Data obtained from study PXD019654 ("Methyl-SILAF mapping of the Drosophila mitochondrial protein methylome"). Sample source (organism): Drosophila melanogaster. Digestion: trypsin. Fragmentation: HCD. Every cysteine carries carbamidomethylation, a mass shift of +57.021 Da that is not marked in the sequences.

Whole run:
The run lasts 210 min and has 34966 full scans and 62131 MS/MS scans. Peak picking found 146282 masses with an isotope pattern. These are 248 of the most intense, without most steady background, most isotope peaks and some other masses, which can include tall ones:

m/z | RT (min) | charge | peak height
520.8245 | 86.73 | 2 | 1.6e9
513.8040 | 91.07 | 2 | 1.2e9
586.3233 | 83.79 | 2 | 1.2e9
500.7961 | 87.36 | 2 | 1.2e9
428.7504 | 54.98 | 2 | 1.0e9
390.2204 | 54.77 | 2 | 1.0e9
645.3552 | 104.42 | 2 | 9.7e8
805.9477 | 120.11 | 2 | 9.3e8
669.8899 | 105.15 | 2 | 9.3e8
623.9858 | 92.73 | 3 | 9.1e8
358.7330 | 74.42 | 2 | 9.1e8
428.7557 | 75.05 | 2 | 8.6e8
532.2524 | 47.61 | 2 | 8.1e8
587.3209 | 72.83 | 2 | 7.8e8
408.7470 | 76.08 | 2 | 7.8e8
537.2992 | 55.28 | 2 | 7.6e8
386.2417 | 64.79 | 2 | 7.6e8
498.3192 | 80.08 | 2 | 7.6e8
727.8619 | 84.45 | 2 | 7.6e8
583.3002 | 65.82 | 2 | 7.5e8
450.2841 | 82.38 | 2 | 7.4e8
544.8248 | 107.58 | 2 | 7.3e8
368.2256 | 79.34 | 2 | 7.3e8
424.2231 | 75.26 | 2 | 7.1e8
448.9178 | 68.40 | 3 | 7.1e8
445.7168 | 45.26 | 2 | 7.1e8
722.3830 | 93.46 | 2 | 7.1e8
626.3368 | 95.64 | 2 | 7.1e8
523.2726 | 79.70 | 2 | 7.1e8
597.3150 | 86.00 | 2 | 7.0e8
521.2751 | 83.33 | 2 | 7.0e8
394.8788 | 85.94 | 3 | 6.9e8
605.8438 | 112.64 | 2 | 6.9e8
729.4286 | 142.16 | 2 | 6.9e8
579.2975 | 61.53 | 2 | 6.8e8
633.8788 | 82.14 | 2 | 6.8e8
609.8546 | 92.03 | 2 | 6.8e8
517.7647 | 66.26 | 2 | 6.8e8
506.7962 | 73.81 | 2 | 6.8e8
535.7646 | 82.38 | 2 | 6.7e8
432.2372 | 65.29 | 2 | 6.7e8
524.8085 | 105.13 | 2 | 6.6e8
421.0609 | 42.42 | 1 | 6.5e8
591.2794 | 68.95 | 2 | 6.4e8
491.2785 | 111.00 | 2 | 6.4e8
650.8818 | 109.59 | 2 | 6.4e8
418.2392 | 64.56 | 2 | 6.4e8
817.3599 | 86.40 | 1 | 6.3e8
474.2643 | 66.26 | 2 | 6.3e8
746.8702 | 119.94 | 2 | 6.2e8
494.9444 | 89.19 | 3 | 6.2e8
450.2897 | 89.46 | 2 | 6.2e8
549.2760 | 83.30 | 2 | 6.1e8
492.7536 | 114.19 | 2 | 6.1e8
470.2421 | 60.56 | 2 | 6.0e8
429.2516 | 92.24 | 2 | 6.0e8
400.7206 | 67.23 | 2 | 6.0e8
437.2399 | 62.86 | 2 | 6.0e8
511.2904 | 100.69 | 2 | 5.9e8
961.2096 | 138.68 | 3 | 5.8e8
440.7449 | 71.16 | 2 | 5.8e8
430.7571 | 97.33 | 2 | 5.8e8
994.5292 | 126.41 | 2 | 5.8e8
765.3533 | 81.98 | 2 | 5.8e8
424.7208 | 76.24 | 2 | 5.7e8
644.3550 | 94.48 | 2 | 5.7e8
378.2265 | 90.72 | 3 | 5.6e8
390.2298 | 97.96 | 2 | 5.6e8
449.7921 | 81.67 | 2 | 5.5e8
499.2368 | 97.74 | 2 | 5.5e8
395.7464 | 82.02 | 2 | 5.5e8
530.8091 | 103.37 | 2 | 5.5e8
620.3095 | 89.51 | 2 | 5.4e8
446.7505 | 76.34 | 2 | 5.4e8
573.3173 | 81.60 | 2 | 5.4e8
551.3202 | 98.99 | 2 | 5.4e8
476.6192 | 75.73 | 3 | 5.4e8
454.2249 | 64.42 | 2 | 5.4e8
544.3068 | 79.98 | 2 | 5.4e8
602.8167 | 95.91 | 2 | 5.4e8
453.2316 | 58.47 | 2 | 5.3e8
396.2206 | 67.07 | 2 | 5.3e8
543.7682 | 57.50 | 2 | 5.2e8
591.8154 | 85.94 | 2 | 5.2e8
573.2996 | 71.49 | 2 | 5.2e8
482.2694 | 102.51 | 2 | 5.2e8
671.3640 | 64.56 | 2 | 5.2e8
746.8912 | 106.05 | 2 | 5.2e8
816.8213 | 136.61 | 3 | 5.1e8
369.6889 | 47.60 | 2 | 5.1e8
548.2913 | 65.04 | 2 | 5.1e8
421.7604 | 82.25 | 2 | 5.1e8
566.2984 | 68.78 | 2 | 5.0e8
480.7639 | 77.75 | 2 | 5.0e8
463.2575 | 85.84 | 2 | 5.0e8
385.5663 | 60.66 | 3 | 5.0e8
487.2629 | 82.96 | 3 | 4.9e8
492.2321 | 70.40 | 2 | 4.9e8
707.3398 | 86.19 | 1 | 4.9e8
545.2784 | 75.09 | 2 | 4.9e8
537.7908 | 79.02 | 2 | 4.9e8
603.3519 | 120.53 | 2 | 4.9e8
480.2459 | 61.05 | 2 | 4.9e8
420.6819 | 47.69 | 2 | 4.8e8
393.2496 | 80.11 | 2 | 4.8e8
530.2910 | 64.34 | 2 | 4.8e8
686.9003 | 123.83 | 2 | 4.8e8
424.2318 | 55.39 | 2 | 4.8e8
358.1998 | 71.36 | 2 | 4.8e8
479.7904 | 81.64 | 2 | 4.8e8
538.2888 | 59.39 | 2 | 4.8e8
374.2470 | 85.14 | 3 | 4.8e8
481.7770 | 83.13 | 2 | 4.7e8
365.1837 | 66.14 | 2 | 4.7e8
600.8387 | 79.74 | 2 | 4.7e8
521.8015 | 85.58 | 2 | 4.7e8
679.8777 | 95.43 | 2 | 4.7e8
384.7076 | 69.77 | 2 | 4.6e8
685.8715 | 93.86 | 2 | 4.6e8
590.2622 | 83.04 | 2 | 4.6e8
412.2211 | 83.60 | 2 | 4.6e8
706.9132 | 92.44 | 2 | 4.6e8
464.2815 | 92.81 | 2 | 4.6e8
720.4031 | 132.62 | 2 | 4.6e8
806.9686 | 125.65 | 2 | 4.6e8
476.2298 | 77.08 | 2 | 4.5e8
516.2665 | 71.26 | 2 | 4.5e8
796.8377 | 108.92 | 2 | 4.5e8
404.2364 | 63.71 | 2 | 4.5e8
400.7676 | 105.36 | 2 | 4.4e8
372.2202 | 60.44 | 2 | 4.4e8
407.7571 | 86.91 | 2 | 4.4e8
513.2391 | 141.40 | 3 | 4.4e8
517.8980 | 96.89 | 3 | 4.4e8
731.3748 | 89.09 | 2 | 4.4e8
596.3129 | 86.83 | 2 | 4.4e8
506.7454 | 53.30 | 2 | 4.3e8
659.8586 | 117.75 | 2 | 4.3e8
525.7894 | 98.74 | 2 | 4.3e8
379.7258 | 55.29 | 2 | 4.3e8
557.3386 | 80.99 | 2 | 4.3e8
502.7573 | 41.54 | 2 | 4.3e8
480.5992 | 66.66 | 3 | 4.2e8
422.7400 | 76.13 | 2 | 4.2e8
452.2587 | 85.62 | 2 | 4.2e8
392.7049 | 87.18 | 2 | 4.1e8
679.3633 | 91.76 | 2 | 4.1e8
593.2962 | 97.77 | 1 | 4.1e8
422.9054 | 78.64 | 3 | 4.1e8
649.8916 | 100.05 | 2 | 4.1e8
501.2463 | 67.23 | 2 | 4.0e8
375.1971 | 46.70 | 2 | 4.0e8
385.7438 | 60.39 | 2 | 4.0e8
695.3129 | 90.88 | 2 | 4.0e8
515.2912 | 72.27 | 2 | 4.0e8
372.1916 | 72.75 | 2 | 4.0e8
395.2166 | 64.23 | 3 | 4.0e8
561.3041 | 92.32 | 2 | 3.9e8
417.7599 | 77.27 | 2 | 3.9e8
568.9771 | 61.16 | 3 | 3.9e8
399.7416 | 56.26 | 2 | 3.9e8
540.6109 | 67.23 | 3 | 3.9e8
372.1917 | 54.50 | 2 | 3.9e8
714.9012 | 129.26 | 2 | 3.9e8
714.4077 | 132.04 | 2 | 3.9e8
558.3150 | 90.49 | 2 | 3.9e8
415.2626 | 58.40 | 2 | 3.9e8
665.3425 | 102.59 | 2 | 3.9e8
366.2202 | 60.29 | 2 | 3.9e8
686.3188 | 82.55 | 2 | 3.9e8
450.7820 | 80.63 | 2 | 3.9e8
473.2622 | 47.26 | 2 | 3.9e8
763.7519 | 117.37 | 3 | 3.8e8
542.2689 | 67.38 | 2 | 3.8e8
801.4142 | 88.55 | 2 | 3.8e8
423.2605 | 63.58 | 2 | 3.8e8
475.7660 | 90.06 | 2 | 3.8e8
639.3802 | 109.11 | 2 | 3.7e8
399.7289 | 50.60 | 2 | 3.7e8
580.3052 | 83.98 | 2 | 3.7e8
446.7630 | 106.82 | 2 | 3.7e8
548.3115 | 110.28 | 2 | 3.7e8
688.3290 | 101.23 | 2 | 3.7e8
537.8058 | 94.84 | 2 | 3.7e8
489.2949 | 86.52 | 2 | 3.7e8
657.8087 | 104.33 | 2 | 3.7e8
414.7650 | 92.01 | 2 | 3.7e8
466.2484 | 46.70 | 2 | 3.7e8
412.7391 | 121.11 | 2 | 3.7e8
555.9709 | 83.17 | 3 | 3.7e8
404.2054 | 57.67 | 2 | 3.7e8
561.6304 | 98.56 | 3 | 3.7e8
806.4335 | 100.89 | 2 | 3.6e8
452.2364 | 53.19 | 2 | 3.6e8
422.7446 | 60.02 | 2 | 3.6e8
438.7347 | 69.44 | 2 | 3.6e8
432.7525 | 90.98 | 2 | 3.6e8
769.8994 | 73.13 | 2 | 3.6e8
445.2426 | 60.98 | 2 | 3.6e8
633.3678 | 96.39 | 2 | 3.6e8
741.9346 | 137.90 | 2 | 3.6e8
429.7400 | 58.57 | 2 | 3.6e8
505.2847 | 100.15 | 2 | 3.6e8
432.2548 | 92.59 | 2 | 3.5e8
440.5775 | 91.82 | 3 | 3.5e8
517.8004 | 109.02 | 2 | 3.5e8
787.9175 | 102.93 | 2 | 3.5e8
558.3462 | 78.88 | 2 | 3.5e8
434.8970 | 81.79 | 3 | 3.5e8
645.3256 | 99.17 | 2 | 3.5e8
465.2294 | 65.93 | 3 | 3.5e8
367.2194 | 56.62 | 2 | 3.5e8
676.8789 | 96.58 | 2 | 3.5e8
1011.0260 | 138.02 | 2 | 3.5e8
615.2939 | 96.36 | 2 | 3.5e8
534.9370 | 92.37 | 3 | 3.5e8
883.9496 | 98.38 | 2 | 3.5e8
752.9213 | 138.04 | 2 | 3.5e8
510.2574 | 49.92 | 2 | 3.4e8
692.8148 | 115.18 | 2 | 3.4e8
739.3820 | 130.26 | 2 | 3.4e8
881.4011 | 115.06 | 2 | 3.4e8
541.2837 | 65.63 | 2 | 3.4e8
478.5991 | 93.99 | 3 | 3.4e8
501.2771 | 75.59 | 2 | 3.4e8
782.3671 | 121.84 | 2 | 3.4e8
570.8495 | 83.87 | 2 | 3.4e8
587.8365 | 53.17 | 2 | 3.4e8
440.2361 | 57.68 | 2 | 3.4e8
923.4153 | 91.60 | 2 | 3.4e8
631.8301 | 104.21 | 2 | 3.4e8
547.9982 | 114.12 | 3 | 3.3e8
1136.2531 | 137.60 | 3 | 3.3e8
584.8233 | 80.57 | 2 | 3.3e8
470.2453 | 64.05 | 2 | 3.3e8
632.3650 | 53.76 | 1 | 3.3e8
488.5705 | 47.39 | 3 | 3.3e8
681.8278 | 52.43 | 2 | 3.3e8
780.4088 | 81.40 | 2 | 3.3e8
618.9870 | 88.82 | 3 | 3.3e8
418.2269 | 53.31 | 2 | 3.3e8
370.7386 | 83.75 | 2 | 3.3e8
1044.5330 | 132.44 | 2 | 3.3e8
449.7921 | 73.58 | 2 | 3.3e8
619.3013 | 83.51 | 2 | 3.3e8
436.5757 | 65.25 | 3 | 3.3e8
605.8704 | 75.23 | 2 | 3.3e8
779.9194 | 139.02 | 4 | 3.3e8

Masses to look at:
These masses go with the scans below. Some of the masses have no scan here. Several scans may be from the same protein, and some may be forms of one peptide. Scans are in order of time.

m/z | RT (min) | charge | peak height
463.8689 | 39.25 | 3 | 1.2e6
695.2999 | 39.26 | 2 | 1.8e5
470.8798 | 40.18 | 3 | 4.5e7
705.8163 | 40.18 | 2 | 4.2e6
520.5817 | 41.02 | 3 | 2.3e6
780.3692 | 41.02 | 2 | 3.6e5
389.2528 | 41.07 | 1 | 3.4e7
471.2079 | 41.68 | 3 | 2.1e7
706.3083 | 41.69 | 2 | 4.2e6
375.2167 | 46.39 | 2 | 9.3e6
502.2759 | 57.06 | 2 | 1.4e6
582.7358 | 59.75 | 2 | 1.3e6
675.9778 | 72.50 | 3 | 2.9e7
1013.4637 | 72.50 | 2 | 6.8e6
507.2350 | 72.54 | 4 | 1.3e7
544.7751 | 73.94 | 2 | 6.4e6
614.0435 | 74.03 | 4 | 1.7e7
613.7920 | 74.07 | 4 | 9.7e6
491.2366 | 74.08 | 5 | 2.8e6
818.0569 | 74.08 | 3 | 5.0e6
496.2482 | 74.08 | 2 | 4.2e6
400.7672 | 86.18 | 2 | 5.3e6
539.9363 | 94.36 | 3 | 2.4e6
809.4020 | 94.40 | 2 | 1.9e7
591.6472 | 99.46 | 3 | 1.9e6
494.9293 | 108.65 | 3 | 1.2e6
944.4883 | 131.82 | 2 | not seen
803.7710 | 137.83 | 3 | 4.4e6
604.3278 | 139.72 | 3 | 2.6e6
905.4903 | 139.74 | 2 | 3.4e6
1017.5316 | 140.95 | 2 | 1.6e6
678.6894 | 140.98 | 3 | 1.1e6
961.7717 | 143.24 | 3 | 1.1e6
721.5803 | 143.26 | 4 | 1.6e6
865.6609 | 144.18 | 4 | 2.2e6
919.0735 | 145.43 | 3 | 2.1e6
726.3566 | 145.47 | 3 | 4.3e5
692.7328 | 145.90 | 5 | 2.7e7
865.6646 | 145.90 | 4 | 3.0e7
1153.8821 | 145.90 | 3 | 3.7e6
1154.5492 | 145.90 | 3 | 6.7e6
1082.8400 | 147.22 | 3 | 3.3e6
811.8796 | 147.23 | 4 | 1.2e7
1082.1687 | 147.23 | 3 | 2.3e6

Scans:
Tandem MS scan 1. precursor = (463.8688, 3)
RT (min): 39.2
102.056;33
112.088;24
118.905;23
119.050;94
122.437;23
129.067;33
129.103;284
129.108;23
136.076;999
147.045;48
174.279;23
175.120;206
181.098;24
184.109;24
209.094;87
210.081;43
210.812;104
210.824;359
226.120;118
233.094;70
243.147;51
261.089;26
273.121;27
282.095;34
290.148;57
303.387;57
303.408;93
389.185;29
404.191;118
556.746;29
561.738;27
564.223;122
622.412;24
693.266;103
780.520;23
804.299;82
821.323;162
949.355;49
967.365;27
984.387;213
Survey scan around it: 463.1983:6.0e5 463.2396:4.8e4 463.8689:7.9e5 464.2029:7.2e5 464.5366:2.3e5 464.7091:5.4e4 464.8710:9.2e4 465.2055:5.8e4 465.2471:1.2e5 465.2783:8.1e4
Peaks accounted for:
  136.076 imm Y
  984.387 y7
  175.120 y1
  821.323 y6
  564.223 y4
  404.191 y3
  693.266 y5
  804.299 y6-NH3
  290.148 y2
  243.147 int(NK)
  102.056 imm E
  556.746 y8^2
  389.185 b3-NH3
  273.121 y2-NH3
  967.365 y7-NH3
  261.089 b2-NH3
  112.088 imm R-NH3
Peptide call: YNKYQECNDR - 99%
Protein: RH21839p (CG41623-RA, D2NUK7)

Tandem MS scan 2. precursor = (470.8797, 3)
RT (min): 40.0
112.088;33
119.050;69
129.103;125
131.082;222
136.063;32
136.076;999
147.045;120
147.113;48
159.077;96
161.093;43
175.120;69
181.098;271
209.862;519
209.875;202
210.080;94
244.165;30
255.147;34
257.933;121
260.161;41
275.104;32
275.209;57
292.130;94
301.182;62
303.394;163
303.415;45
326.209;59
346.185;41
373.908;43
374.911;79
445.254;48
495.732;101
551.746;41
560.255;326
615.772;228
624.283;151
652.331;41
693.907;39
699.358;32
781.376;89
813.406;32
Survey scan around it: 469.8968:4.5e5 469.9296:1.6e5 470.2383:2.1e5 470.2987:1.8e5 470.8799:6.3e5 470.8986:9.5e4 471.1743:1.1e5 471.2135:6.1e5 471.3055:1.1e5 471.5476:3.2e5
Peaks accounted for:
  136.076 imm Y
  560.255 y9^2
  615.772 y10-NH3^2
  624.283 y10^2
  495.732 y8^2
  292.130 b2
  175.120 y1
  301.182 y5^2
  445.254 y4
  551.746 y9-NH3^2
  346.185 y3
  112.088 imm R-NH3
  699.358 y6-NH3
  813.406 y7-NH3
  275.104 b2-NH3
Peptide call: YQECNDRVNGR - 99%
Protein: RH21839p (CG41623-RA, D2NUK7)

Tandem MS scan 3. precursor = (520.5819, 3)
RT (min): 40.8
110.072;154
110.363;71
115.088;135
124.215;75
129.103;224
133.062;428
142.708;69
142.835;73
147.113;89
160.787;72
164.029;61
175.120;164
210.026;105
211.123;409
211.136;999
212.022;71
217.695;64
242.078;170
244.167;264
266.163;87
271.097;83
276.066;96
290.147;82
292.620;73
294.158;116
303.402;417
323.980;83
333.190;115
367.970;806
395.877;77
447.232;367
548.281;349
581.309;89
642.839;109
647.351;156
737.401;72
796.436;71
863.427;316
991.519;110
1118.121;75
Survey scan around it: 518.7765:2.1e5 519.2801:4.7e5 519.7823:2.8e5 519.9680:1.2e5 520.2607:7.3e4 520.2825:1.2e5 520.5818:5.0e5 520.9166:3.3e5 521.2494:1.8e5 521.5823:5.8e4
Peaks accounted for:
  447.232 y4
  548.281 y5
  863.427 y8
  175.120 y1
  647.351 y6
  110.072 imm H
  294.158 int(GVH)
  333.190 y3
  991.519 y9
  642.839 y12^2
  276.066 b2
Peptide call: DCGVHKTDVTNASR - 99%
Protein: glycerol kinase (Gk1, Q9W0U0)

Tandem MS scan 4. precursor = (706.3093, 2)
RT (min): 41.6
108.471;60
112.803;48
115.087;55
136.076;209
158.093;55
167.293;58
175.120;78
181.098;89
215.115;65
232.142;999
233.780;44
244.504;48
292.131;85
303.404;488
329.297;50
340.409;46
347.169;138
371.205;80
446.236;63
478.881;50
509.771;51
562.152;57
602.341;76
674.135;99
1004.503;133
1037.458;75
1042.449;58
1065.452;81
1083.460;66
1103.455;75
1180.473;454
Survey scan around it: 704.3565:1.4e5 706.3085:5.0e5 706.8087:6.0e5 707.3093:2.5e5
Against scan 2, this peptide measures about 0.99 Da heavier. The peaks in common include scan 2's b2 and y1. Shifted by that mass: scan 2's y3 to 347.169, y4 to 446.236.
Peaks accounted for:
  232.142 y2
  1180.473 b9
  136.076 imm Y
  347.169 y3
  292.131 b2
  1065.452 b8
  371.205 int(DRV)
  175.120 y1
  602.341 y5
  1037.458 a8
  1103.455 y9-NH3
  215.115 y2-NH3
  446.236 y4
  158.093 y1-NH3
Peptide call: YQECNDRVN[Deamidated]GR - 99%
Protein: RH21839p (CG41623-RA, D2NUK7)

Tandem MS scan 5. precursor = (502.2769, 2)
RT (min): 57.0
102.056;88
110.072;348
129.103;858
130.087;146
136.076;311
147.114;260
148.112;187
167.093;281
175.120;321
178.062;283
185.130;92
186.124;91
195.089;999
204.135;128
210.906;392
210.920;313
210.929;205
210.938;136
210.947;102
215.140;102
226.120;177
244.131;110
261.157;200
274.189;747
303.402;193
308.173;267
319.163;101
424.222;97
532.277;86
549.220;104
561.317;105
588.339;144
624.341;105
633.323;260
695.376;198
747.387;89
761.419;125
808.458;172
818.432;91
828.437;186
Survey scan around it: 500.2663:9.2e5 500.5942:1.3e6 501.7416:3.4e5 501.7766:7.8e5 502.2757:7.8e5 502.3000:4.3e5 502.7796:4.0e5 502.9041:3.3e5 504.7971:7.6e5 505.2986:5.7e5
Peaks accounted for:
  195.089 b2
  129.103 y1-H2O
  110.072 imm H
  136.076 imm Y
  167.093 a2
  308.173 b3
  147.114 y1
  261.157 y2
  695.376 y6
  808.458 y7
  130.087 y1-NH3
  244.131 y2-NH3
  561.317 b6-H2O
  624.341 y5
  424.222 y3
Peptide call: GHIASLYNK selected as M+1 - 99%
Protein: a variant or close relative of RH21839p (CG41623-RA, D2NUK7)

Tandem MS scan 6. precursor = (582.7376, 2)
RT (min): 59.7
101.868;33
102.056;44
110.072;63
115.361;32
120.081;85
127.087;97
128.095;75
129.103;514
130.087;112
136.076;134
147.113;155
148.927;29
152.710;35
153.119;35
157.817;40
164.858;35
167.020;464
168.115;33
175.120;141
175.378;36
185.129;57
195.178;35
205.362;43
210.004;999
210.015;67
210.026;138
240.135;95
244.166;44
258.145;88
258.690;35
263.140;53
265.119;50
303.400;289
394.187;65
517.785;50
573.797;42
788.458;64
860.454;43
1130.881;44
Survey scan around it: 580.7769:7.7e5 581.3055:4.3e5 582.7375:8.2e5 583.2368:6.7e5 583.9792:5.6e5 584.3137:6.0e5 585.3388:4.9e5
Peaks accounted for: none made
Peptide call: unknown

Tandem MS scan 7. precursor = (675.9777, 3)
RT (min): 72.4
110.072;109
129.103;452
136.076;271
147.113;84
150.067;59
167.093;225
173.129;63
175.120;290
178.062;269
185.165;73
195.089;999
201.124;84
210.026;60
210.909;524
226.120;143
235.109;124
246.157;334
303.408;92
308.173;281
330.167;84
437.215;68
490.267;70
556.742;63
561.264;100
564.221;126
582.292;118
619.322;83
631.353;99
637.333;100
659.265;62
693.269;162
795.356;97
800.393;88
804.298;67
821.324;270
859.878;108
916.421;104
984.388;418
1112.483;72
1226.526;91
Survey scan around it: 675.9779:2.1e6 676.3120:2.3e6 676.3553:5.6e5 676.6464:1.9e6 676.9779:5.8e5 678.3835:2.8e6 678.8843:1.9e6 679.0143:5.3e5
Relative to scan 1, this peptide measures about 636.33 Da heavier. Recurring here: that scan's y1, y4, y5, y6, y7 and y8^2.
Peaks accounted for:
  195.089 b2
  984.388 y7
  175.120 y1
  308.173 b3
  136.076 imm Y
  821.324 y6
  167.093 a2
  693.269 y5
  564.221 y4
  110.072 imm H
  859.878 y13^2
  916.421 y14^2
  637.333 b6
  795.356 y12^2
  1226.526 y9
  800.393 b7
  201.124 int(SL)
  330.167 int(IES)
  619.322 b6-H2O
  1112.483 y8
  437.215 b4
  804.298 y6-NH3
  556.742 y8^2
  173.129 int(SL-CO)
Peptide call: GHIESLYNKYQECNDR - 99%
Protein: RH21839p (CG41623-RA, D2NUK7)

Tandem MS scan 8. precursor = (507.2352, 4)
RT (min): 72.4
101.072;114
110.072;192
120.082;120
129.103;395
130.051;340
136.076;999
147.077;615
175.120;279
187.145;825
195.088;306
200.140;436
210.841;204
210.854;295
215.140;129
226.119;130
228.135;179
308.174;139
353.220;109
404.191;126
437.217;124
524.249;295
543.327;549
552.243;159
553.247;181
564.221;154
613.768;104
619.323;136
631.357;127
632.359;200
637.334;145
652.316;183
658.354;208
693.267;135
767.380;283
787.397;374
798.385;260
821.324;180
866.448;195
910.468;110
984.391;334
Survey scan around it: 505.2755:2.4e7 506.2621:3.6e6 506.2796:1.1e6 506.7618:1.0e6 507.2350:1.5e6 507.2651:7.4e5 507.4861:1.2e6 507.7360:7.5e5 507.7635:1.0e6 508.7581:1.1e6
The same neutral mass as scan 7, at another charge and at about the same time. Recurring here: that scan's b3, b4, b6, y1, y4, y5, y6 and y7.
Peaks accounted for:
  136.076 imm Y
  984.391 y7
  195.088 b2
  524.249 b5
  175.120 y1
  110.072 imm H
  821.324 y6
  564.221 y4
  637.334 b6
  308.174 b3
  619.323 b6-H2O
  693.267 y5
  404.191 y3
  437.217 b4
  101.072 imm Q
  613.768 y9^2
Peptide call: GHIESLYNKYQECNDR - 99%
Protein: RH21839p (CG41623-RA, D2NUK7)

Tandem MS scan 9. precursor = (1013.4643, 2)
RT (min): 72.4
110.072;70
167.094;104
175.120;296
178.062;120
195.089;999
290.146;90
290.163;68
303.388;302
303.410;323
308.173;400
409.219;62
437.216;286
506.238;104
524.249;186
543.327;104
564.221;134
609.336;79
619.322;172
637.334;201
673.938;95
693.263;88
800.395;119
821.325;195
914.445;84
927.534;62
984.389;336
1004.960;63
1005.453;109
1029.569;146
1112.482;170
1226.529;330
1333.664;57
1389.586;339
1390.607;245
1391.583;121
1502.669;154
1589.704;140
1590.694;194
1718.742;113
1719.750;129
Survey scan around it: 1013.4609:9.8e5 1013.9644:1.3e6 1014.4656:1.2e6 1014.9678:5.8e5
The same neutral mass as scan 8, at another charge and at about the same time. The peaks in common include scan 8's b4, b5, b6, y1, y4, y5, y6 and y7.
Peaks accounted for:
  195.089 b2
  308.173 b3
  1389.586 y10
  984.389 y7
  1226.529 y9
  175.120 y1
  437.216 b4
  637.334 b6
  821.325 y6
  1590.694 y12 isotope
  524.249 b5
  619.322 b6-H2O
  1112.482 y8
  1502.669 y11
  1589.704 y12
  564.221 y4
  1719.750 b14-NH3
  800.395 b7
  1718.742 y13
  167.094 a2
  506.238 b5-H2O
  290.146 y2
  693.263 y5
  914.445 b8
  609.336 a6
  110.072 imm H
  290.163 b3-H2O
  1004.960 parent-NH3^2
  409.219 a4
  1333.664 b11
Peptide call: GHIESLYNKYQECNDR - 99%
Protein: RH21839p (CG41623-RA, D2NUK7)

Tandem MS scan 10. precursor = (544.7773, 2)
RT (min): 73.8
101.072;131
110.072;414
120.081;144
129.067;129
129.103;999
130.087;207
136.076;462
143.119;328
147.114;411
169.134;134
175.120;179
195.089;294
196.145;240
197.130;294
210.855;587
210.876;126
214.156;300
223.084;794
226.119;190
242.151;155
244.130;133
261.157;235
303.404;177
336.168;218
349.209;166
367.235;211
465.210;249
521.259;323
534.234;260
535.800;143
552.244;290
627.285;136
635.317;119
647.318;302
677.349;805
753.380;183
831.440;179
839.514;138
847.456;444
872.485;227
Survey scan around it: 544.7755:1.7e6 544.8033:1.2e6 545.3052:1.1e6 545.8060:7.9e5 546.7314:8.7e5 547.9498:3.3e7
Peaks accounted for:
  129.103 y1-H2O
  223.084 b2
  136.076 imm Y
  110.072 imm H
  147.114 y1
  647.318 b6-H2O
  195.089 a2
  552.244 b5
  534.234 b5-H2O
  465.210 b4
  261.157 y2
  336.168 b3
  130.087 y1-NH3
  753.380 y6
  244.130 y2-NH3
Peptide call: [Formyl]-GHIESLYNK - 90%
Protein: RH21839p (CG41623-RA, D2NUK7)

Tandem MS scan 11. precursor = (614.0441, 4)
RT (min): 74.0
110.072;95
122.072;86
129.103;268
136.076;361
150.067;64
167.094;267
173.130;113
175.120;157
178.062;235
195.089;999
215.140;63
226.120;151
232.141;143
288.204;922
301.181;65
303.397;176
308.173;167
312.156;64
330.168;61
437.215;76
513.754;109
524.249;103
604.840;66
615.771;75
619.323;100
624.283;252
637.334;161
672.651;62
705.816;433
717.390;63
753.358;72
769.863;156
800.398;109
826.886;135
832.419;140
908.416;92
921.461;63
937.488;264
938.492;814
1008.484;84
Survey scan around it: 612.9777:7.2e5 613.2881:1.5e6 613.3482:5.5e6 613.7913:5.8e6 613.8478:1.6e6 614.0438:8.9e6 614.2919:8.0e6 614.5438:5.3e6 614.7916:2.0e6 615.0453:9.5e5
Peaks accounted for:
  195.089 b2
  705.816 y11^2
  136.076 imm Y
  167.094 a2
  624.283 y10^2
  308.173 b3
  637.334 b6
  175.120 y1
  769.863 y12^2
  232.141 y2
  826.886 y13^2
  800.398 b7
  524.249 b5
  619.323 b6-H2O
  110.072 imm H
  908.416 y14^2
  1008.484 y16^2
  437.215 b4
  615.771 y10-NH3^2
  753.358 y18^3
  301.181 y5^2
  312.156 int(IES-H2O)
  672.651 y16^3
  330.168 int(IES)
Peptide call: GHIESLYNKYQECNDRVNGR selected as M+1 - 99%
Protein: RH21839p (CG41623-RA, D2NUK7)

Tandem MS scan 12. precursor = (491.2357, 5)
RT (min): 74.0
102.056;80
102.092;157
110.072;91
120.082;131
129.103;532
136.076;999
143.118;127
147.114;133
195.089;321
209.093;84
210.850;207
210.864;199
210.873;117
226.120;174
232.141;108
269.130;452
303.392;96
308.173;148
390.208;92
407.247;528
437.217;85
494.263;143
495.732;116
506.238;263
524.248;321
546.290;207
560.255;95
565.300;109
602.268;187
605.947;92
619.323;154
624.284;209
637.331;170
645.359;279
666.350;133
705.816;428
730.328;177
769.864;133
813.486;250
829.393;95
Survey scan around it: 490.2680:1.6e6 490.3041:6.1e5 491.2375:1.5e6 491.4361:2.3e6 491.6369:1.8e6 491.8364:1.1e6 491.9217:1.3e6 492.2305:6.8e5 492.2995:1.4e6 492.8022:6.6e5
Compared with scan 9, this peptide measures about 426.23 Da heavier. Shared peaks include scan 9's b2, b3, b4, b5 and b6.
Peaks accounted for:
  136.076 imm Y
  705.816 y11^2
  195.089 b2
  524.248 b5
  506.238 b5-H2O
  624.284 y10^2
  637.331 b6
  619.323 b6-H2O
  308.173 b3
  769.864 y12^2
  495.732 y8^2
  232.141 y2
  560.255 y9^2
  605.947 y14^3
  110.072 imm H
  437.217 b4
  102.056 imm E
Peptide call: GHIESLYNKYQECNDRVNGR - 99%
Protein: RH21839p (CG41623-RA, D2NUK7)
Another precursor seems to contribute: DKLDEEVVQDGVK (3+), giving y1 147.114, y5 546.290, y6 645.359, b6 730.328, b7 829.393

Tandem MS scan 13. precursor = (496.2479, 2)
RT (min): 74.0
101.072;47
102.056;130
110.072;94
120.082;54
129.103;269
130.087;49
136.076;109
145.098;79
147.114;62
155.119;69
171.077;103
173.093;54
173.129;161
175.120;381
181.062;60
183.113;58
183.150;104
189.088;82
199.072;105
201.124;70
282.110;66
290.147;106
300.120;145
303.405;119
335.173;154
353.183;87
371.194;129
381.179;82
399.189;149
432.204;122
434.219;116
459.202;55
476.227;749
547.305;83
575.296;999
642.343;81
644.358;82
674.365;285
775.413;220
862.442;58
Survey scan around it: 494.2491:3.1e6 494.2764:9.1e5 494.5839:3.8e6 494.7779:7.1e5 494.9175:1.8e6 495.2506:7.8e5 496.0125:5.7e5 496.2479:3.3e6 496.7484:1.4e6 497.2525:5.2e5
Peaks accounted for:
  575.296 y4
  476.227 y3
  175.120 y1
  674.365 y5
  775.413 y6
  173.129 int(TV-CO)
  399.189 b4-H2O
  300.120 b3-H2O
  102.056 a1
  290.147 y2
  199.072 b2-H2O
  189.088 a2
  201.124 int(TV)
  183.113 int(TV-H2O)
  862.442 y7
  459.202 y3-NH3
Peptide call: ESTVVWDR - 99%
Protein: glycerol kinase (Gk1, Q9W0U0)

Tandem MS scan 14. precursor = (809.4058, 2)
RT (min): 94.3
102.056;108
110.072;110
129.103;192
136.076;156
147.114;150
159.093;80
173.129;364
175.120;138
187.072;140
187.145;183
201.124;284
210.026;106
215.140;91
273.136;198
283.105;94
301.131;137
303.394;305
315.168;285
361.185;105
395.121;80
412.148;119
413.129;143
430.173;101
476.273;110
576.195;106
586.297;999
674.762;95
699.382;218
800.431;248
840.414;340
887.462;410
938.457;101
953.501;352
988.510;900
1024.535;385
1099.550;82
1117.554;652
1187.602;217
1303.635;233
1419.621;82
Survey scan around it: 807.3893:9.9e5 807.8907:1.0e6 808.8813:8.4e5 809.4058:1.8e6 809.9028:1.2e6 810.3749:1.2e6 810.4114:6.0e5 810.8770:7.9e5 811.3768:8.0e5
Peaks accounted for:
  586.297 y5
  988.510 y9
  1117.554 y10
  887.462 y8
  173.129 a2
  315.168 b3
  201.124 b2
  800.431 y7
  1303.635 y11
  699.382 y6
  273.136 int(NW-CO)
  187.145 int(TL-CO)
  187.072 int(GE)
  175.120 y1
  301.131 int(NW)
  102.056 imm E
  361.185 y3
  430.173 int(NWE)
  215.140 int(TL)
  1099.550 y10-H2O
  159.093 imm W
Peptide call: SLNWETSTLPQGER - 90%
Protein: glycerol kinase (Gk1, Q9W0U0)
Another precursor seems to contribute: ENGEYALSNYTEVK (2+), giving y1 147.114, y4 476.273, y7 840.414, y8 953.501, y9 1024.535, y10 1187.602

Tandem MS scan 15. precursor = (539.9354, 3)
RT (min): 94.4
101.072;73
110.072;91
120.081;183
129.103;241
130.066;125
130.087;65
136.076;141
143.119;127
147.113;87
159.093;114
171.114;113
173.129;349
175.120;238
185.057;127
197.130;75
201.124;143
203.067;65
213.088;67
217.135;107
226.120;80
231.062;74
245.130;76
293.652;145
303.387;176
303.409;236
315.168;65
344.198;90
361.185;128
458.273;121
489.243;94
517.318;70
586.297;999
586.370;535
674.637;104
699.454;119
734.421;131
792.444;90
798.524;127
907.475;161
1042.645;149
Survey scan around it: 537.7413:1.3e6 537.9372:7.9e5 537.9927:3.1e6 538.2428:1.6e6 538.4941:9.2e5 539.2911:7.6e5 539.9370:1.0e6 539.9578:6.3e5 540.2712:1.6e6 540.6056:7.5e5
Same neutral mass as scan 14, in a different charge state and at about the same time. Shared peaks include that scan's b2, b3, y1, y3 and y5.
Peaks accounted for:
  586.297 y5
  173.129 a2
  175.120 y1
  293.652 y5^2
  201.124 b2
  361.185 y3
  159.093 imm W
  489.243 y4
  101.072 imm Q
  315.168 b3
Peptide call: SLNWETSTLPQGER - 90%
Protein: glycerol kinase (Gk1, Q9W0U0)

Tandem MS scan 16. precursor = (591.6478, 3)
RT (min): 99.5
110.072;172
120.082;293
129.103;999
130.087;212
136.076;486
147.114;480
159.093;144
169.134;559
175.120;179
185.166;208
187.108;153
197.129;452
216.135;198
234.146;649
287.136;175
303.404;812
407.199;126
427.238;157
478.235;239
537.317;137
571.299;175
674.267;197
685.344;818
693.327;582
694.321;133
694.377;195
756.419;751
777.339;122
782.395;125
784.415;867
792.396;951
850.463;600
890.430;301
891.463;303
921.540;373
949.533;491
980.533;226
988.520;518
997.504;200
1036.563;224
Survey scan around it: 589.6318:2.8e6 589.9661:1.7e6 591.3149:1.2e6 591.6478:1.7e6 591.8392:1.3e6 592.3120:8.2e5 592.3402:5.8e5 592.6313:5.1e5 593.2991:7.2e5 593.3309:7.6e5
Peaks accounted for:
  129.103 y1-H2O
  792.396 y7
  784.415 b6
  685.344 b5
  756.419 a6
  693.327 y6
  988.520 y9
  147.114 y1
  891.463 y8
  478.235 y4
  980.533 b8
  130.087 y1-NH3
  287.136 int(SQA)
  571.299 b4
  159.093 imm W
  407.199 y3
Peptide call: WLRDNVPVVSQAMEK selected as M+1 - 99%
Protein: glycerol kinase (Gk1, Q9W0U0)

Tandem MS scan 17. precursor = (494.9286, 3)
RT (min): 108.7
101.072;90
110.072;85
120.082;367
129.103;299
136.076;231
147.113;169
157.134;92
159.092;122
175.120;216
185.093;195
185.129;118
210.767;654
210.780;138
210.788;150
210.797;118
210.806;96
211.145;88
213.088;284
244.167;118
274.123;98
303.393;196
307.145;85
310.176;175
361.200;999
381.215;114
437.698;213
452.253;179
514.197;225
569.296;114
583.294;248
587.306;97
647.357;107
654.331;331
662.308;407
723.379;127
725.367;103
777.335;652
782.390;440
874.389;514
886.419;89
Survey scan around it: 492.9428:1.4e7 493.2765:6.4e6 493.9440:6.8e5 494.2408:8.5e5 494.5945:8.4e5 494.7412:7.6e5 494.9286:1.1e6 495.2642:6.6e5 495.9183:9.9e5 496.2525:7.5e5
Peaks accounted for:
  782.390 y8
  654.331 y6
  129.103 y1-H2O
  583.294 y5
  136.076 imm Y
  452.253 y4
  310.176 y2
  147.113 y1
  185.129 b2
  569.296 b6-H2O
  381.215 y3
  725.367 y7
  274.123 int(AAM)
  587.306 b6
  157.134 a2
Peptide call: IAETTALGAAMAAYK selected as M+1 - 99%
Protein: glycerol kinase (Gk1, Q9W0U0)

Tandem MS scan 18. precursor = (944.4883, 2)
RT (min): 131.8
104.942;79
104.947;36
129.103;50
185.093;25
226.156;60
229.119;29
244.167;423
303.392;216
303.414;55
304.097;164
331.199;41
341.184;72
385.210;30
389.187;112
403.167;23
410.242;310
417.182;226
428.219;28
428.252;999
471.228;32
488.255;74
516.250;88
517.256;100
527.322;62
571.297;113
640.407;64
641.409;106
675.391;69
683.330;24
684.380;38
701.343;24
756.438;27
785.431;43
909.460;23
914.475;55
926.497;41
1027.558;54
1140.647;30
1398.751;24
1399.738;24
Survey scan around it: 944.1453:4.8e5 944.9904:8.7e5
Peaks accounted for:
  571.297 y5
  914.475 y8
  1027.558 y9
  785.431 y7
  684.380 y6
  1140.647 y10
  185.093 b2-H2O
Peptide call: TTSTVEELLETIPNNAR - 90%
Protein: glycerol kinase (Gk1, Q9W0U0)

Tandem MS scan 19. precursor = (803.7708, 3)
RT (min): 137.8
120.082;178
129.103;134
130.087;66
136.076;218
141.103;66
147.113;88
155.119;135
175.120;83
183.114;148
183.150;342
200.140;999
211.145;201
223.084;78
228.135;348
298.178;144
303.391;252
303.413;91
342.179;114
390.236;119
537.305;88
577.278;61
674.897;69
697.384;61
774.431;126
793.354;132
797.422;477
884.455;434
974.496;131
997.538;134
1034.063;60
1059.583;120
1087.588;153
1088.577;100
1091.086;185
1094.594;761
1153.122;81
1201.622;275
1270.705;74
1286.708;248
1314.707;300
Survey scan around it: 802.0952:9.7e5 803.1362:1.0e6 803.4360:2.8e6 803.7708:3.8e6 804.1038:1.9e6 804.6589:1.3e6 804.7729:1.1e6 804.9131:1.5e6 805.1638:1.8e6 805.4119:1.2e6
Peaks accounted for:
  200.140 a2
  1094.594 y10
  797.422 y7
  884.455 y8
  228.135 b2
  183.150 int(PL-CO)
  1314.707 b11
  1201.622 b10
  1286.708 a11
  136.076 imm Y
  211.145 int(PL)
  1091.086 y19^2
  120.082 imm F
  298.178 int(PLS)
  997.538 y9
  129.103 y1-H2O
  774.431 b6
  390.236 y4
  342.179 b3
  147.113 y1
  537.305 y5
  130.087 y1-NH3
  697.384 b12-H2O^2
  1034.063 y18^2
Peptide call: NINYLRPLCGLPLSPYFSGVK selected as M+1 - 99%
Protein: glycerol kinase (Gk1, Q9W0U0)

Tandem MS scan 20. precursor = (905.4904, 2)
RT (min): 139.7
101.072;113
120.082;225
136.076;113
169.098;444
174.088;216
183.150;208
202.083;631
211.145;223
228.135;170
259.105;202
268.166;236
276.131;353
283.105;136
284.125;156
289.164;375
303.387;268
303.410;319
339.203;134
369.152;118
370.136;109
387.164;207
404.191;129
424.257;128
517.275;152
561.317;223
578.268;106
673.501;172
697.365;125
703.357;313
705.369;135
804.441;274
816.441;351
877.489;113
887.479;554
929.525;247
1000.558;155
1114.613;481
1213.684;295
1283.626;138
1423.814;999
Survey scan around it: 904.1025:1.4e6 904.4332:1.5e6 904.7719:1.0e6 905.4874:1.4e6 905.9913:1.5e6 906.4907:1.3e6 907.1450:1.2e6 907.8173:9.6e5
Peaks accounted for:
  1423.814 y12
  202.083 b2
  1114.613 y9
  289.164 y2
  816.441 y6
  703.357 y5
  1213.684 y10
  929.525 y7
  211.145 int(PL)
  174.088 a2
  183.150 int(PL-CO)
  387.164 b4
  259.105 b3
  1000.558 y8
  517.275 y4
  339.203 int(QPL)
  404.191 y3
  424.257 int(PLVN)
  369.152 b4-H2O
  101.072 imm Q
  370.136 b4-NH3
Peptide call: NSGQPLVNAIIWLDNR - 99%
Protein: glycerol kinase (Gk1, Q9W0U0)

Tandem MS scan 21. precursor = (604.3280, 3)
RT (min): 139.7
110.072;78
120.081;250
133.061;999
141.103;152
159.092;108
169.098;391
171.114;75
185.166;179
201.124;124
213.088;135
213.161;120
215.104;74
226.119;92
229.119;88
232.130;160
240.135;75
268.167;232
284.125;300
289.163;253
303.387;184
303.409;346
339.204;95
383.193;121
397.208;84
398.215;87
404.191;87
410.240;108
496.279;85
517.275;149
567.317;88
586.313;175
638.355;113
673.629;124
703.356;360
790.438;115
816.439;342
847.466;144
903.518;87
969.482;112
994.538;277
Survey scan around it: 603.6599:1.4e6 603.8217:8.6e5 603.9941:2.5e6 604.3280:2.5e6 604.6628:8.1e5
Peaks accounted for:
  703.356 y5
  816.439 y6
  994.538 b10
  289.163 y2
  517.275 y4
  159.092 imm W
  339.204 int(QPL)
  404.191 y3
Peptide call: NSGQPLVNAIIWLDNR selected as M+1 - 90%
Protein: glycerol kinase (Gk1, Q9W0U0)

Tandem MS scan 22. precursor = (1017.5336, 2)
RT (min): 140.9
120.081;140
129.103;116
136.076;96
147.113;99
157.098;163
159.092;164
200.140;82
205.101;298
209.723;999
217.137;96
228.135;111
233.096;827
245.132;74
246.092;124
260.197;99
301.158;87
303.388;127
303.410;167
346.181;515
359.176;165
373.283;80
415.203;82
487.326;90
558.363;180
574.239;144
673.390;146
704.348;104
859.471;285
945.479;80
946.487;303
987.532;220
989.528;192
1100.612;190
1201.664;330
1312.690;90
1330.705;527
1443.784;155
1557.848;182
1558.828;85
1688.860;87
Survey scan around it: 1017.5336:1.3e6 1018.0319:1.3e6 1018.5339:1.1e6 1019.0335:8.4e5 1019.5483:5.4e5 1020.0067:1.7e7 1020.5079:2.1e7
Peaks accounted for:
  233.096 b2
  1330.705 y11
  346.181 b3
  1201.664 y10
  205.101 a2
  859.471 y7
  987.532 y8
  1100.612 y9
  558.363 y5
  359.176 int(LMN)
  159.092 imm W
  1443.784 y12
  673.390 y6
  574.239 b5-NH3
  246.092 int(MN)
  129.103 y1-H2O
  228.135 int(NI)
  704.348 b6
  147.113 y1
  260.197 y2
  217.137 int(ML-CO)
  1312.690 y11-H2O
  487.326 y4
  1688.860 y14
  200.140 int(NI-CO)
  373.283 y3
  245.132 int(ML)
Peptide call: TMLMNIETLQWDANLLK - 99%
Protein: glycerol kinase (Gk1, Q9W0U0)

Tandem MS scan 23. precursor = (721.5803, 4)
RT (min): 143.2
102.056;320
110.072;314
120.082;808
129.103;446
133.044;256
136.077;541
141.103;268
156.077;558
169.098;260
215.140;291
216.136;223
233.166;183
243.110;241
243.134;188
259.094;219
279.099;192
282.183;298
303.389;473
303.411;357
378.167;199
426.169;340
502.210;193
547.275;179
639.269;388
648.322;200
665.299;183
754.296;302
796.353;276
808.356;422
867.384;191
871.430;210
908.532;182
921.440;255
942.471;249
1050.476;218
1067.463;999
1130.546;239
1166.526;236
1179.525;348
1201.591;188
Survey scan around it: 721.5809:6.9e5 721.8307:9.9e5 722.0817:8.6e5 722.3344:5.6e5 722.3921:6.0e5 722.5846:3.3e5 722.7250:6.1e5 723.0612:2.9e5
Peaks accounted for:
  1067.463 y9
  120.082 imm F
  156.077 y1
  136.077 imm Y
  808.356 b7
  639.269 y5
  1179.525 b10
  426.169 int(FDY)
  102.056 imm E
  110.072 imm H
  754.296 y6
  215.140 int(IE-CO)
  796.353 y13^2
  133.044 imm C(cam)
  921.440 b8
  243.110 y2
  1166.526 y10
  216.136 b2
  259.094 int(EE)
  1050.476 b9
  648.322 b6
  378.167 int(DYV)
  502.210 y4
  279.099 int(DY)
  867.384 y7
  243.134 int(IE)
  665.299 y11^2
  547.275 b5
Peptide call: SKTTETCIEELFDYVAELDHCVSH - 99%
Protein: RH21839p (CG41623-RA, D2NUK7)

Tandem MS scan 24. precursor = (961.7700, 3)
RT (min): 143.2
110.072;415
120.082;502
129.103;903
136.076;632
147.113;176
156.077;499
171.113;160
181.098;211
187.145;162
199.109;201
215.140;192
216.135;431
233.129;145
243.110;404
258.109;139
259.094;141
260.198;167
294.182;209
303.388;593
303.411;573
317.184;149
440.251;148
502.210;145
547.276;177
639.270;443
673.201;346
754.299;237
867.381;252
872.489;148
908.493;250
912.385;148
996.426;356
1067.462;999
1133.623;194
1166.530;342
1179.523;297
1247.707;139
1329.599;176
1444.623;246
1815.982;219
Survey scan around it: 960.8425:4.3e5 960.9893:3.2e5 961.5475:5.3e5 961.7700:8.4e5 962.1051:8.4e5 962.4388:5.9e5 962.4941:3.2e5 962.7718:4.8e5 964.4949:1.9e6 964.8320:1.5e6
The same neutral mass as scan 23, at another charge and at about the same time. The peaks in common include that scan's y1, y2, y4, y5, y6, y7, y9 and y10.
Peaks accounted for:
  1067.462 y9
  136.076 imm Y
  120.082 imm F
  156.077 y1
  639.270 y5
  216.135 b2
  110.072 imm H
  243.110 y2
  996.426 y8
  1166.530 y10
  1179.523 b10
  867.381 y7
  1444.623 y12
  754.299 y6
  199.109 b2-NH3
  547.276 b5
  1329.599 y11
  171.113 int(VA)
  317.184 b3
  502.210 y4
  259.094 int(EE)
Peptide call: SKTTETCIEELFDYVAELDHCVSH - 99%
Protein: RH21839p (CG41623-RA, D2NUK7)

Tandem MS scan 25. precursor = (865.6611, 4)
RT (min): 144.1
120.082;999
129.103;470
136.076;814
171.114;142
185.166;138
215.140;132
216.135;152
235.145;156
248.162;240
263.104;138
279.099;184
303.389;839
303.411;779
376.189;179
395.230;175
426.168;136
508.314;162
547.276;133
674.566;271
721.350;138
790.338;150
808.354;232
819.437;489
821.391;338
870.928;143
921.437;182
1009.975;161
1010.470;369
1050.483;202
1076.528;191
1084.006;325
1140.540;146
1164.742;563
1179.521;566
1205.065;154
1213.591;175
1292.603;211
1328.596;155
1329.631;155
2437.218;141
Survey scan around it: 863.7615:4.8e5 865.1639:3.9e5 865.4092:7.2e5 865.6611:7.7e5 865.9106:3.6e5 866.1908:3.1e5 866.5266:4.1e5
Against scan 23, the neutral mass is about 576.32 Da heavier. Recurring here: that scan's b2, b5, b7, b8, b9 and b10. Shifted by that mass: that scan's y2 to 819.437 (y7 here).
Peaks accounted for:
  120.082 imm F
  136.076 imm Y
  1179.521 b10
  819.437 y7
  129.103 y1-H2O
  248.162 y2
  808.354 b7
  1292.603 b11
  1050.483 b9
  279.099 int(DY)
  921.437 b8
  376.189 int(LFD)
  395.230 y3
  508.314 y4
  216.135 b2
  790.338 b7-H2O
  171.114 int(VA)
  263.104 int(FD)
  426.168 int(FDY)
  547.276 b5
Peptide call: SKTTETCIEELFDYVAELDHCVSHSLFTK - 90%
Protein: RH21839p (CG41623-RA, D2NUK7)

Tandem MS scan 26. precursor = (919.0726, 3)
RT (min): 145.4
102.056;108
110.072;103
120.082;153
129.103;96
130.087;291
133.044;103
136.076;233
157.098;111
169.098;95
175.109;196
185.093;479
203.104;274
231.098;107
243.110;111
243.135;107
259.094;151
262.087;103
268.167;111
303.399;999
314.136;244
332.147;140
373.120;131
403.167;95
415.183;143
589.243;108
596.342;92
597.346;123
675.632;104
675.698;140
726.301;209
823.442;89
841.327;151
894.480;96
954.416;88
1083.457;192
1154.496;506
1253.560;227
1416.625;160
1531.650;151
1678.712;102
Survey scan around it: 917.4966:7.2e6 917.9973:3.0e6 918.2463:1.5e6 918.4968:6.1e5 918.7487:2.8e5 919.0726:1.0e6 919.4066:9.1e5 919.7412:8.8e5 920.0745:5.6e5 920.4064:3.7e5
Peaks accounted for:
  1154.496 y10
  185.093 b2-H2O
  203.104 b2
  314.136 b3-H2O
  136.076 imm Y
  1253.560 y11
  726.301 y6
  175.109 a2
  1083.457 y9
  1416.625 y12
  120.082 imm F
  1531.650 y13
  259.094 int(EE)
  841.327 y7
  415.183 b4-H2O
  332.147 b3
  243.110 y2
  102.056 imm E
  589.243 y5
  243.135 int(IE)
  231.098 int(TE)
  262.087 int(TC)
  133.044 imm C(cam)
  110.072 imm H
  1678.712 y14
  403.167 int(CIE)
  954.416 y8
Peptide call: TTETCIEELFDYVAELDHCVSHS - 99%
Protein: RH21839p (CG41623-RA, D2NUK7)

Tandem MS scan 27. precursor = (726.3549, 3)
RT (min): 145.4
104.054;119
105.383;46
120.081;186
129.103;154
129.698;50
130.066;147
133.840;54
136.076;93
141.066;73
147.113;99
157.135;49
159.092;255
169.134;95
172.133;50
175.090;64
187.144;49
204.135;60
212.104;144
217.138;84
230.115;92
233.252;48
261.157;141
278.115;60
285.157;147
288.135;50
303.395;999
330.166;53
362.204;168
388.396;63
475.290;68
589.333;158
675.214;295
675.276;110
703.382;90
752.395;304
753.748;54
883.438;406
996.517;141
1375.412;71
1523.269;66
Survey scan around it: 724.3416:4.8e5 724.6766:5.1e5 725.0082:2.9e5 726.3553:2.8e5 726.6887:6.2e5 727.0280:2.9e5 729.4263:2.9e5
Peaks accounted for:
  883.438 y8
  752.395 y7
  159.092 imm W
  120.081 imm F
  362.204 y4
  589.333 y6
  129.103 y1-H2O
  212.104 b3-H2O
  996.517 y9
  261.157 y3
  104.054 imm M
  147.113 y1
  136.076 imm Y
  230.115 b3
  141.066 b2-H2O
  475.290 y5
  278.115 int(YN)
  204.135 y2
  330.166 int(TID)
  288.135 int(TW)
Peptide call: GTAMFGTIDTWLMYNLTGGK - 99%
Protein: glycerol kinase (Gk1, Q9W0U0)

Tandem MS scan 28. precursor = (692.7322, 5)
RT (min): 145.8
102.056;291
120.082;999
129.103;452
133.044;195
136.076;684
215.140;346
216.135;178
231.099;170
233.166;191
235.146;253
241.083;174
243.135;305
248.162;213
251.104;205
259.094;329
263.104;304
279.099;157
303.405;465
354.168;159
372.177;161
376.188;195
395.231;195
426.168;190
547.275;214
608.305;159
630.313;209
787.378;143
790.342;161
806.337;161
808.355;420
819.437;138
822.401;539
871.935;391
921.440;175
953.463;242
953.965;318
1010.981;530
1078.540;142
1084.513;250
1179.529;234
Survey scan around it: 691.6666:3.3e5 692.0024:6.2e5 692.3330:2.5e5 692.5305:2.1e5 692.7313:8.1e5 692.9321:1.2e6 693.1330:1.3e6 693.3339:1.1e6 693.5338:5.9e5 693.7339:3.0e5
Same neutral mass as scan 25, in a different charge state, but 2 min later. Recurring here: that scan's b2, b5, b7, b8, b10, y2, y3 and y7.
Peaks accounted for:
  120.082 imm F
  136.076 imm Y
  822.401 y14^2
  1010.981 y17^2
  129.103 y1-H2O
  808.355 b7
  871.935 y15^2
  215.140 int(IE-CO)
  259.094 int(EE)
  953.965 y16^2 isotope
  243.135 int(IE)
  263.104 int(FD)
  102.056 imm E
  1084.513 y18^2
  953.463 y16^2
  1179.529 b10
  547.275 b5
  248.162 y2
  630.313 b6-H2O
  251.104 int(DY-CO)
  395.231 y3
  376.188 int(LFD)
  133.044 imm C(cam)
  426.168 int(FDY)
  216.135 b2
  921.440 b8
  241.083 int(EE-H2O)
  231.099 int(TE)
  372.177 int(IEE)
  790.342 b7-H2O
  608.305 y10^2
  354.168 int(IEE-H2O)
  279.099 int(DY)
  1078.540 y9
  819.437 y7
Peptide call: SKTTETCIEELFDYVAELDHCVSHSLFTK - 99%
Protein: RH21839p (CG41623-RA, D2NUK7)

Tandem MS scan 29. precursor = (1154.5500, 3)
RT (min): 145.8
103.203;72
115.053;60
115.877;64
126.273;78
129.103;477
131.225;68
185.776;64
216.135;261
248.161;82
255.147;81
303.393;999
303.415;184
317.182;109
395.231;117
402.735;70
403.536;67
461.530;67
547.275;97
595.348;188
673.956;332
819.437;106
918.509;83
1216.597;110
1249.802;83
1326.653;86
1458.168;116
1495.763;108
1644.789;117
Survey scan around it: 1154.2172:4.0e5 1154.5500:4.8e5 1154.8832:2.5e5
Peaks accounted for:
  129.103 y1-H2O
  216.135 b2
  595.348 y5
  395.231 y3
  317.182 b3
  819.437 y7
  547.275 b5
  1326.653 y22^2
  918.509 y8
  248.161 y2
Peptide call: SKTTETCIEELFDYVAELDHCVSHSLFTK selected as M+2 - 90%
Protein: RH21839p (CG41623-RA, D2NUK7)

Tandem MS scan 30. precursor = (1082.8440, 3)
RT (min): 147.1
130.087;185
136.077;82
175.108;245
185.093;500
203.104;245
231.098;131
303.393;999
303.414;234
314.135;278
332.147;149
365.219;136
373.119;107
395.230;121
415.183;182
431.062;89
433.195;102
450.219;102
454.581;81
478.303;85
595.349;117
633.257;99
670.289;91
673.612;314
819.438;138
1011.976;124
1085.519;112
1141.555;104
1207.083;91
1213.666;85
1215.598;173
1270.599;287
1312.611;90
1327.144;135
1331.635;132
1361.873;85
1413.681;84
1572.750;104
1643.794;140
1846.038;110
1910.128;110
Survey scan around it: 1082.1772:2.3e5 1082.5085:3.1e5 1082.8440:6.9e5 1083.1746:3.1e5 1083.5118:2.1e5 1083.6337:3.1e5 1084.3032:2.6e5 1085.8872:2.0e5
Peaks accounted for:
  185.093 b2-H2O
  314.135 b3-H2O
  175.108 a2
  203.104 b2
  130.087 y1-NH3
  415.183 b4-H2O
  1215.598 y10
  332.147 b3
  1643.794 y14
  819.438 y7
  231.098 int(TE)
  395.230 y3
  595.349 y5
  1572.750 y13
  433.195 b4
  1312.611 y11-H2O
  136.077 imm Y
Peptide call: TTETCIEELFDYVAELDHCVSHSLFTK selected as M+2 - 90%
Protein: RH21839p (CG41623-RA, D2NUK7)

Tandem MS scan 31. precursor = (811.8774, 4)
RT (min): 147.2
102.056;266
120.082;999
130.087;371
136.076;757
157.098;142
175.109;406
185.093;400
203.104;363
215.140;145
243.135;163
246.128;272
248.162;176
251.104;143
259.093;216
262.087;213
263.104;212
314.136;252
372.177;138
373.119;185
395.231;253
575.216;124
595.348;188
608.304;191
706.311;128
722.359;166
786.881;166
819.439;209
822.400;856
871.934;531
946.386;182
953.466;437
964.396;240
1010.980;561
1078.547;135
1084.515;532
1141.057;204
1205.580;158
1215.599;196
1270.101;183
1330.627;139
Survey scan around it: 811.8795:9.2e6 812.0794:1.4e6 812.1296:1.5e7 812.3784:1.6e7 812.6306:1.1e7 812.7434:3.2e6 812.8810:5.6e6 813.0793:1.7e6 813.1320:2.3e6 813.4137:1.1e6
Relative to scan 25, the neutral mass is about 215.13 Da lighter. Shared peaks include scan 25's y2, y3 and y7. Moved by the same mass: scan 25's b8 to 706.311 (b6 here), b10 to 964.396 (b8 here).
Peaks accounted for:
  120.082 imm F
  822.400 y14^2
  136.076 imm Y
  1010.980 y17^2
  1084.515 y18^2
  871.934 y15^2
  953.466 y16^2
  175.109 a2
  185.093 b2-H2O
  130.087 y1-NH3
  203.104 b2
  102.056 imm E
  395.231 y3
  314.136 b3-H2O
  964.396 b8
  259.093 int(EE)
  262.087 int(TC)
  263.104 int(FD)
  819.439 y7
  1141.057 y19^2
  1215.599 y10
  608.304 y10^2
  595.348 y5
  1270.101 y21^2
  946.386 b8-H2O
  248.162 y2
  722.359 y12^2
  786.881 y13^2
  243.135 int(IE)
  1205.580 y20^2
  215.140 int(IE-CO)
  1330.627 y11
  372.177 int(IEE)
  1078.547 y9
  706.311 b6
  575.216 b5-H2O
Peptide call: TTETCIEELFDYVAELDHCVSHSLFTK - 99%
Protein: RH21839p (CG41623-RA, D2NUK7)

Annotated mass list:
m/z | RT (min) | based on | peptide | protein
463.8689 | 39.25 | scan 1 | YNKYQECNDR | RH21839p (D2NUK7)
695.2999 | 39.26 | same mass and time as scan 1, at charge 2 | YNKYQECNDR | RH21839p (D2NUK7)
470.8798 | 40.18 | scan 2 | YQECNDRVNGR | RH21839p (D2NUK7)
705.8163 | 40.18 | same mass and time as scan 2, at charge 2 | YQECNDRVNGR | RH21839p (D2NUK7)
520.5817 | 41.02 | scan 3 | DCGVHKTDVTNASR | Gk1
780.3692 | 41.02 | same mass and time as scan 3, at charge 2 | DCGVHKTDVTNASR | Gk1
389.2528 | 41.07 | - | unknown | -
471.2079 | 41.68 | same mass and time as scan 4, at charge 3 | YQECNDRVN[Deamidated]GR | RH21839p (D2NUK7)
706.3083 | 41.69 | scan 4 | YQECNDRVN[Deamidated]GR | RH21839p (D2NUK7)
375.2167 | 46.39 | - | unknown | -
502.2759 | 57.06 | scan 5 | GHIASLYNK selected as M+1 | a variant or close relative of RH21839p (D2NUK7)
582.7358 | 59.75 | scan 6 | unknown | -
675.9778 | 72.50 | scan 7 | GHIESLYNKYQECNDR | RH21839p (D2NUK7)
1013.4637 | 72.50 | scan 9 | GHIESLYNKYQECNDR | RH21839p (D2NUK7)
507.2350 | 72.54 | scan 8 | GHIESLYNKYQECNDR | RH21839p (D2NUK7)
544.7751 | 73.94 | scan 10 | [Formyl]-GHIESLYNK | RH21839p (D2NUK7)
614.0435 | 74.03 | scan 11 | GHIESLYNKYQECNDRVNGR selected as M+1 | RH21839p (D2NUK7)
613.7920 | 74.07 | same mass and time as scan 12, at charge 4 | GHIESLYNKYQECNDRVNGR | RH21839p (D2NUK7)
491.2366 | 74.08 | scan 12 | GHIESLYNKYQECNDRVNGR | RH21839p (D2NUK7)
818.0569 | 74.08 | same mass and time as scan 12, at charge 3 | GHIESLYNKYQECNDRVNGR | RH21839p (D2NUK7)
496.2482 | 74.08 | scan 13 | ESTVVWDR | Gk1
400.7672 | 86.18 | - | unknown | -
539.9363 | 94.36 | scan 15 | SLNWETSTLPQGER | Gk1
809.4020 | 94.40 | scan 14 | SLNWETSTLPQGER | Gk1
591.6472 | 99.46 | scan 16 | WLRDNVPVVSQAMEK selected as M+1 | Gk1
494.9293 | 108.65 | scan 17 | IAETTALGAAMAAYK selected as M+1 | Gk1
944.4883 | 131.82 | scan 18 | TTSTVEELLETIPNNAR | Gk1
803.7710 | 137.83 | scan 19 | NINYLRPLCGLPLSPYFSGVK selected as M+1 | Gk1
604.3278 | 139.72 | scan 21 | NSGQPLVNAIIWLDNR selected as M+1 | Gk1
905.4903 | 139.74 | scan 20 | NSGQPLVNAIIWLDNR | Gk1
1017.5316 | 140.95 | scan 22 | TMLMNIETLQWDANLLK | Gk1
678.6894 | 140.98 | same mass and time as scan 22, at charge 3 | TMLMNIETLQWDANLLK | Gk1
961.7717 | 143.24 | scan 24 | SKTTETCIEELFDYVAELDHCVSH | RH21839p (D2NUK7)
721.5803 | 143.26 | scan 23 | SKTTETCIEELFDYVAELDHCVSH | RH21839p (D2NUK7)
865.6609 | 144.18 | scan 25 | SKTTETCIEELFDYVAELDHCVSHSLFTK | RH21839p (D2NUK7)
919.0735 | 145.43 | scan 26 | TTETCIEELFDYVAELDHCVSHS | RH21839p (D2NUK7)
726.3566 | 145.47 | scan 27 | GTAMFGTIDTWLMYNLTGGK | Gk1
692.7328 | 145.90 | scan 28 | SKTTETCIEELFDYVAELDHCVSHSLFTK | RH21839p (D2NUK7)
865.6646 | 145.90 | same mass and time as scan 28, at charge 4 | SKTTETCIEELFDYVAELDHCVSHSLFTK | RH21839p (D2NUK7)
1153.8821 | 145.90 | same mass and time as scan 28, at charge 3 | SKTTETCIEELFDYVAELDHCVSHSLFTK | RH21839p (D2NUK7)
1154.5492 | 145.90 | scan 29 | SKTTETCIEELFDYVAELDHCVSHSLFTK selected as M+2 | RH21839p (D2NUK7)
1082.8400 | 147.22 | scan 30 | TTETCIEELFDYVAELDHCVSHSLFTK selected as M+2 | RH21839p (D2NUK7)
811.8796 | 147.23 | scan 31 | TTETCIEELFDYVAELDHCVSHSLFTK | RH21839p (D2NUK7)
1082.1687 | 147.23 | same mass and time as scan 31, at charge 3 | TTETCIEELFDYVAELDHCVSHSLFTK | RH21839p (D2NUK7)

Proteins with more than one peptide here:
- Scans 1, 2, 4, 5, 7, 8, 9, 10, 11, 12, 23, 24, 25, 26, 28, 29, 30 and 31: 10 peptides of RH21839p (CG41623-RA, D2NUK7) or of its close relatives.
- Scans 3, 13, 14, 15, 16, 17, 18, 19, 20, 21, 22 and 27: 10 peptides of glycerol kinase (Gk1, Q9W0U0). These scans cover residues 102-163, 166-231, 461-475 and 519-532 of its 538 residues.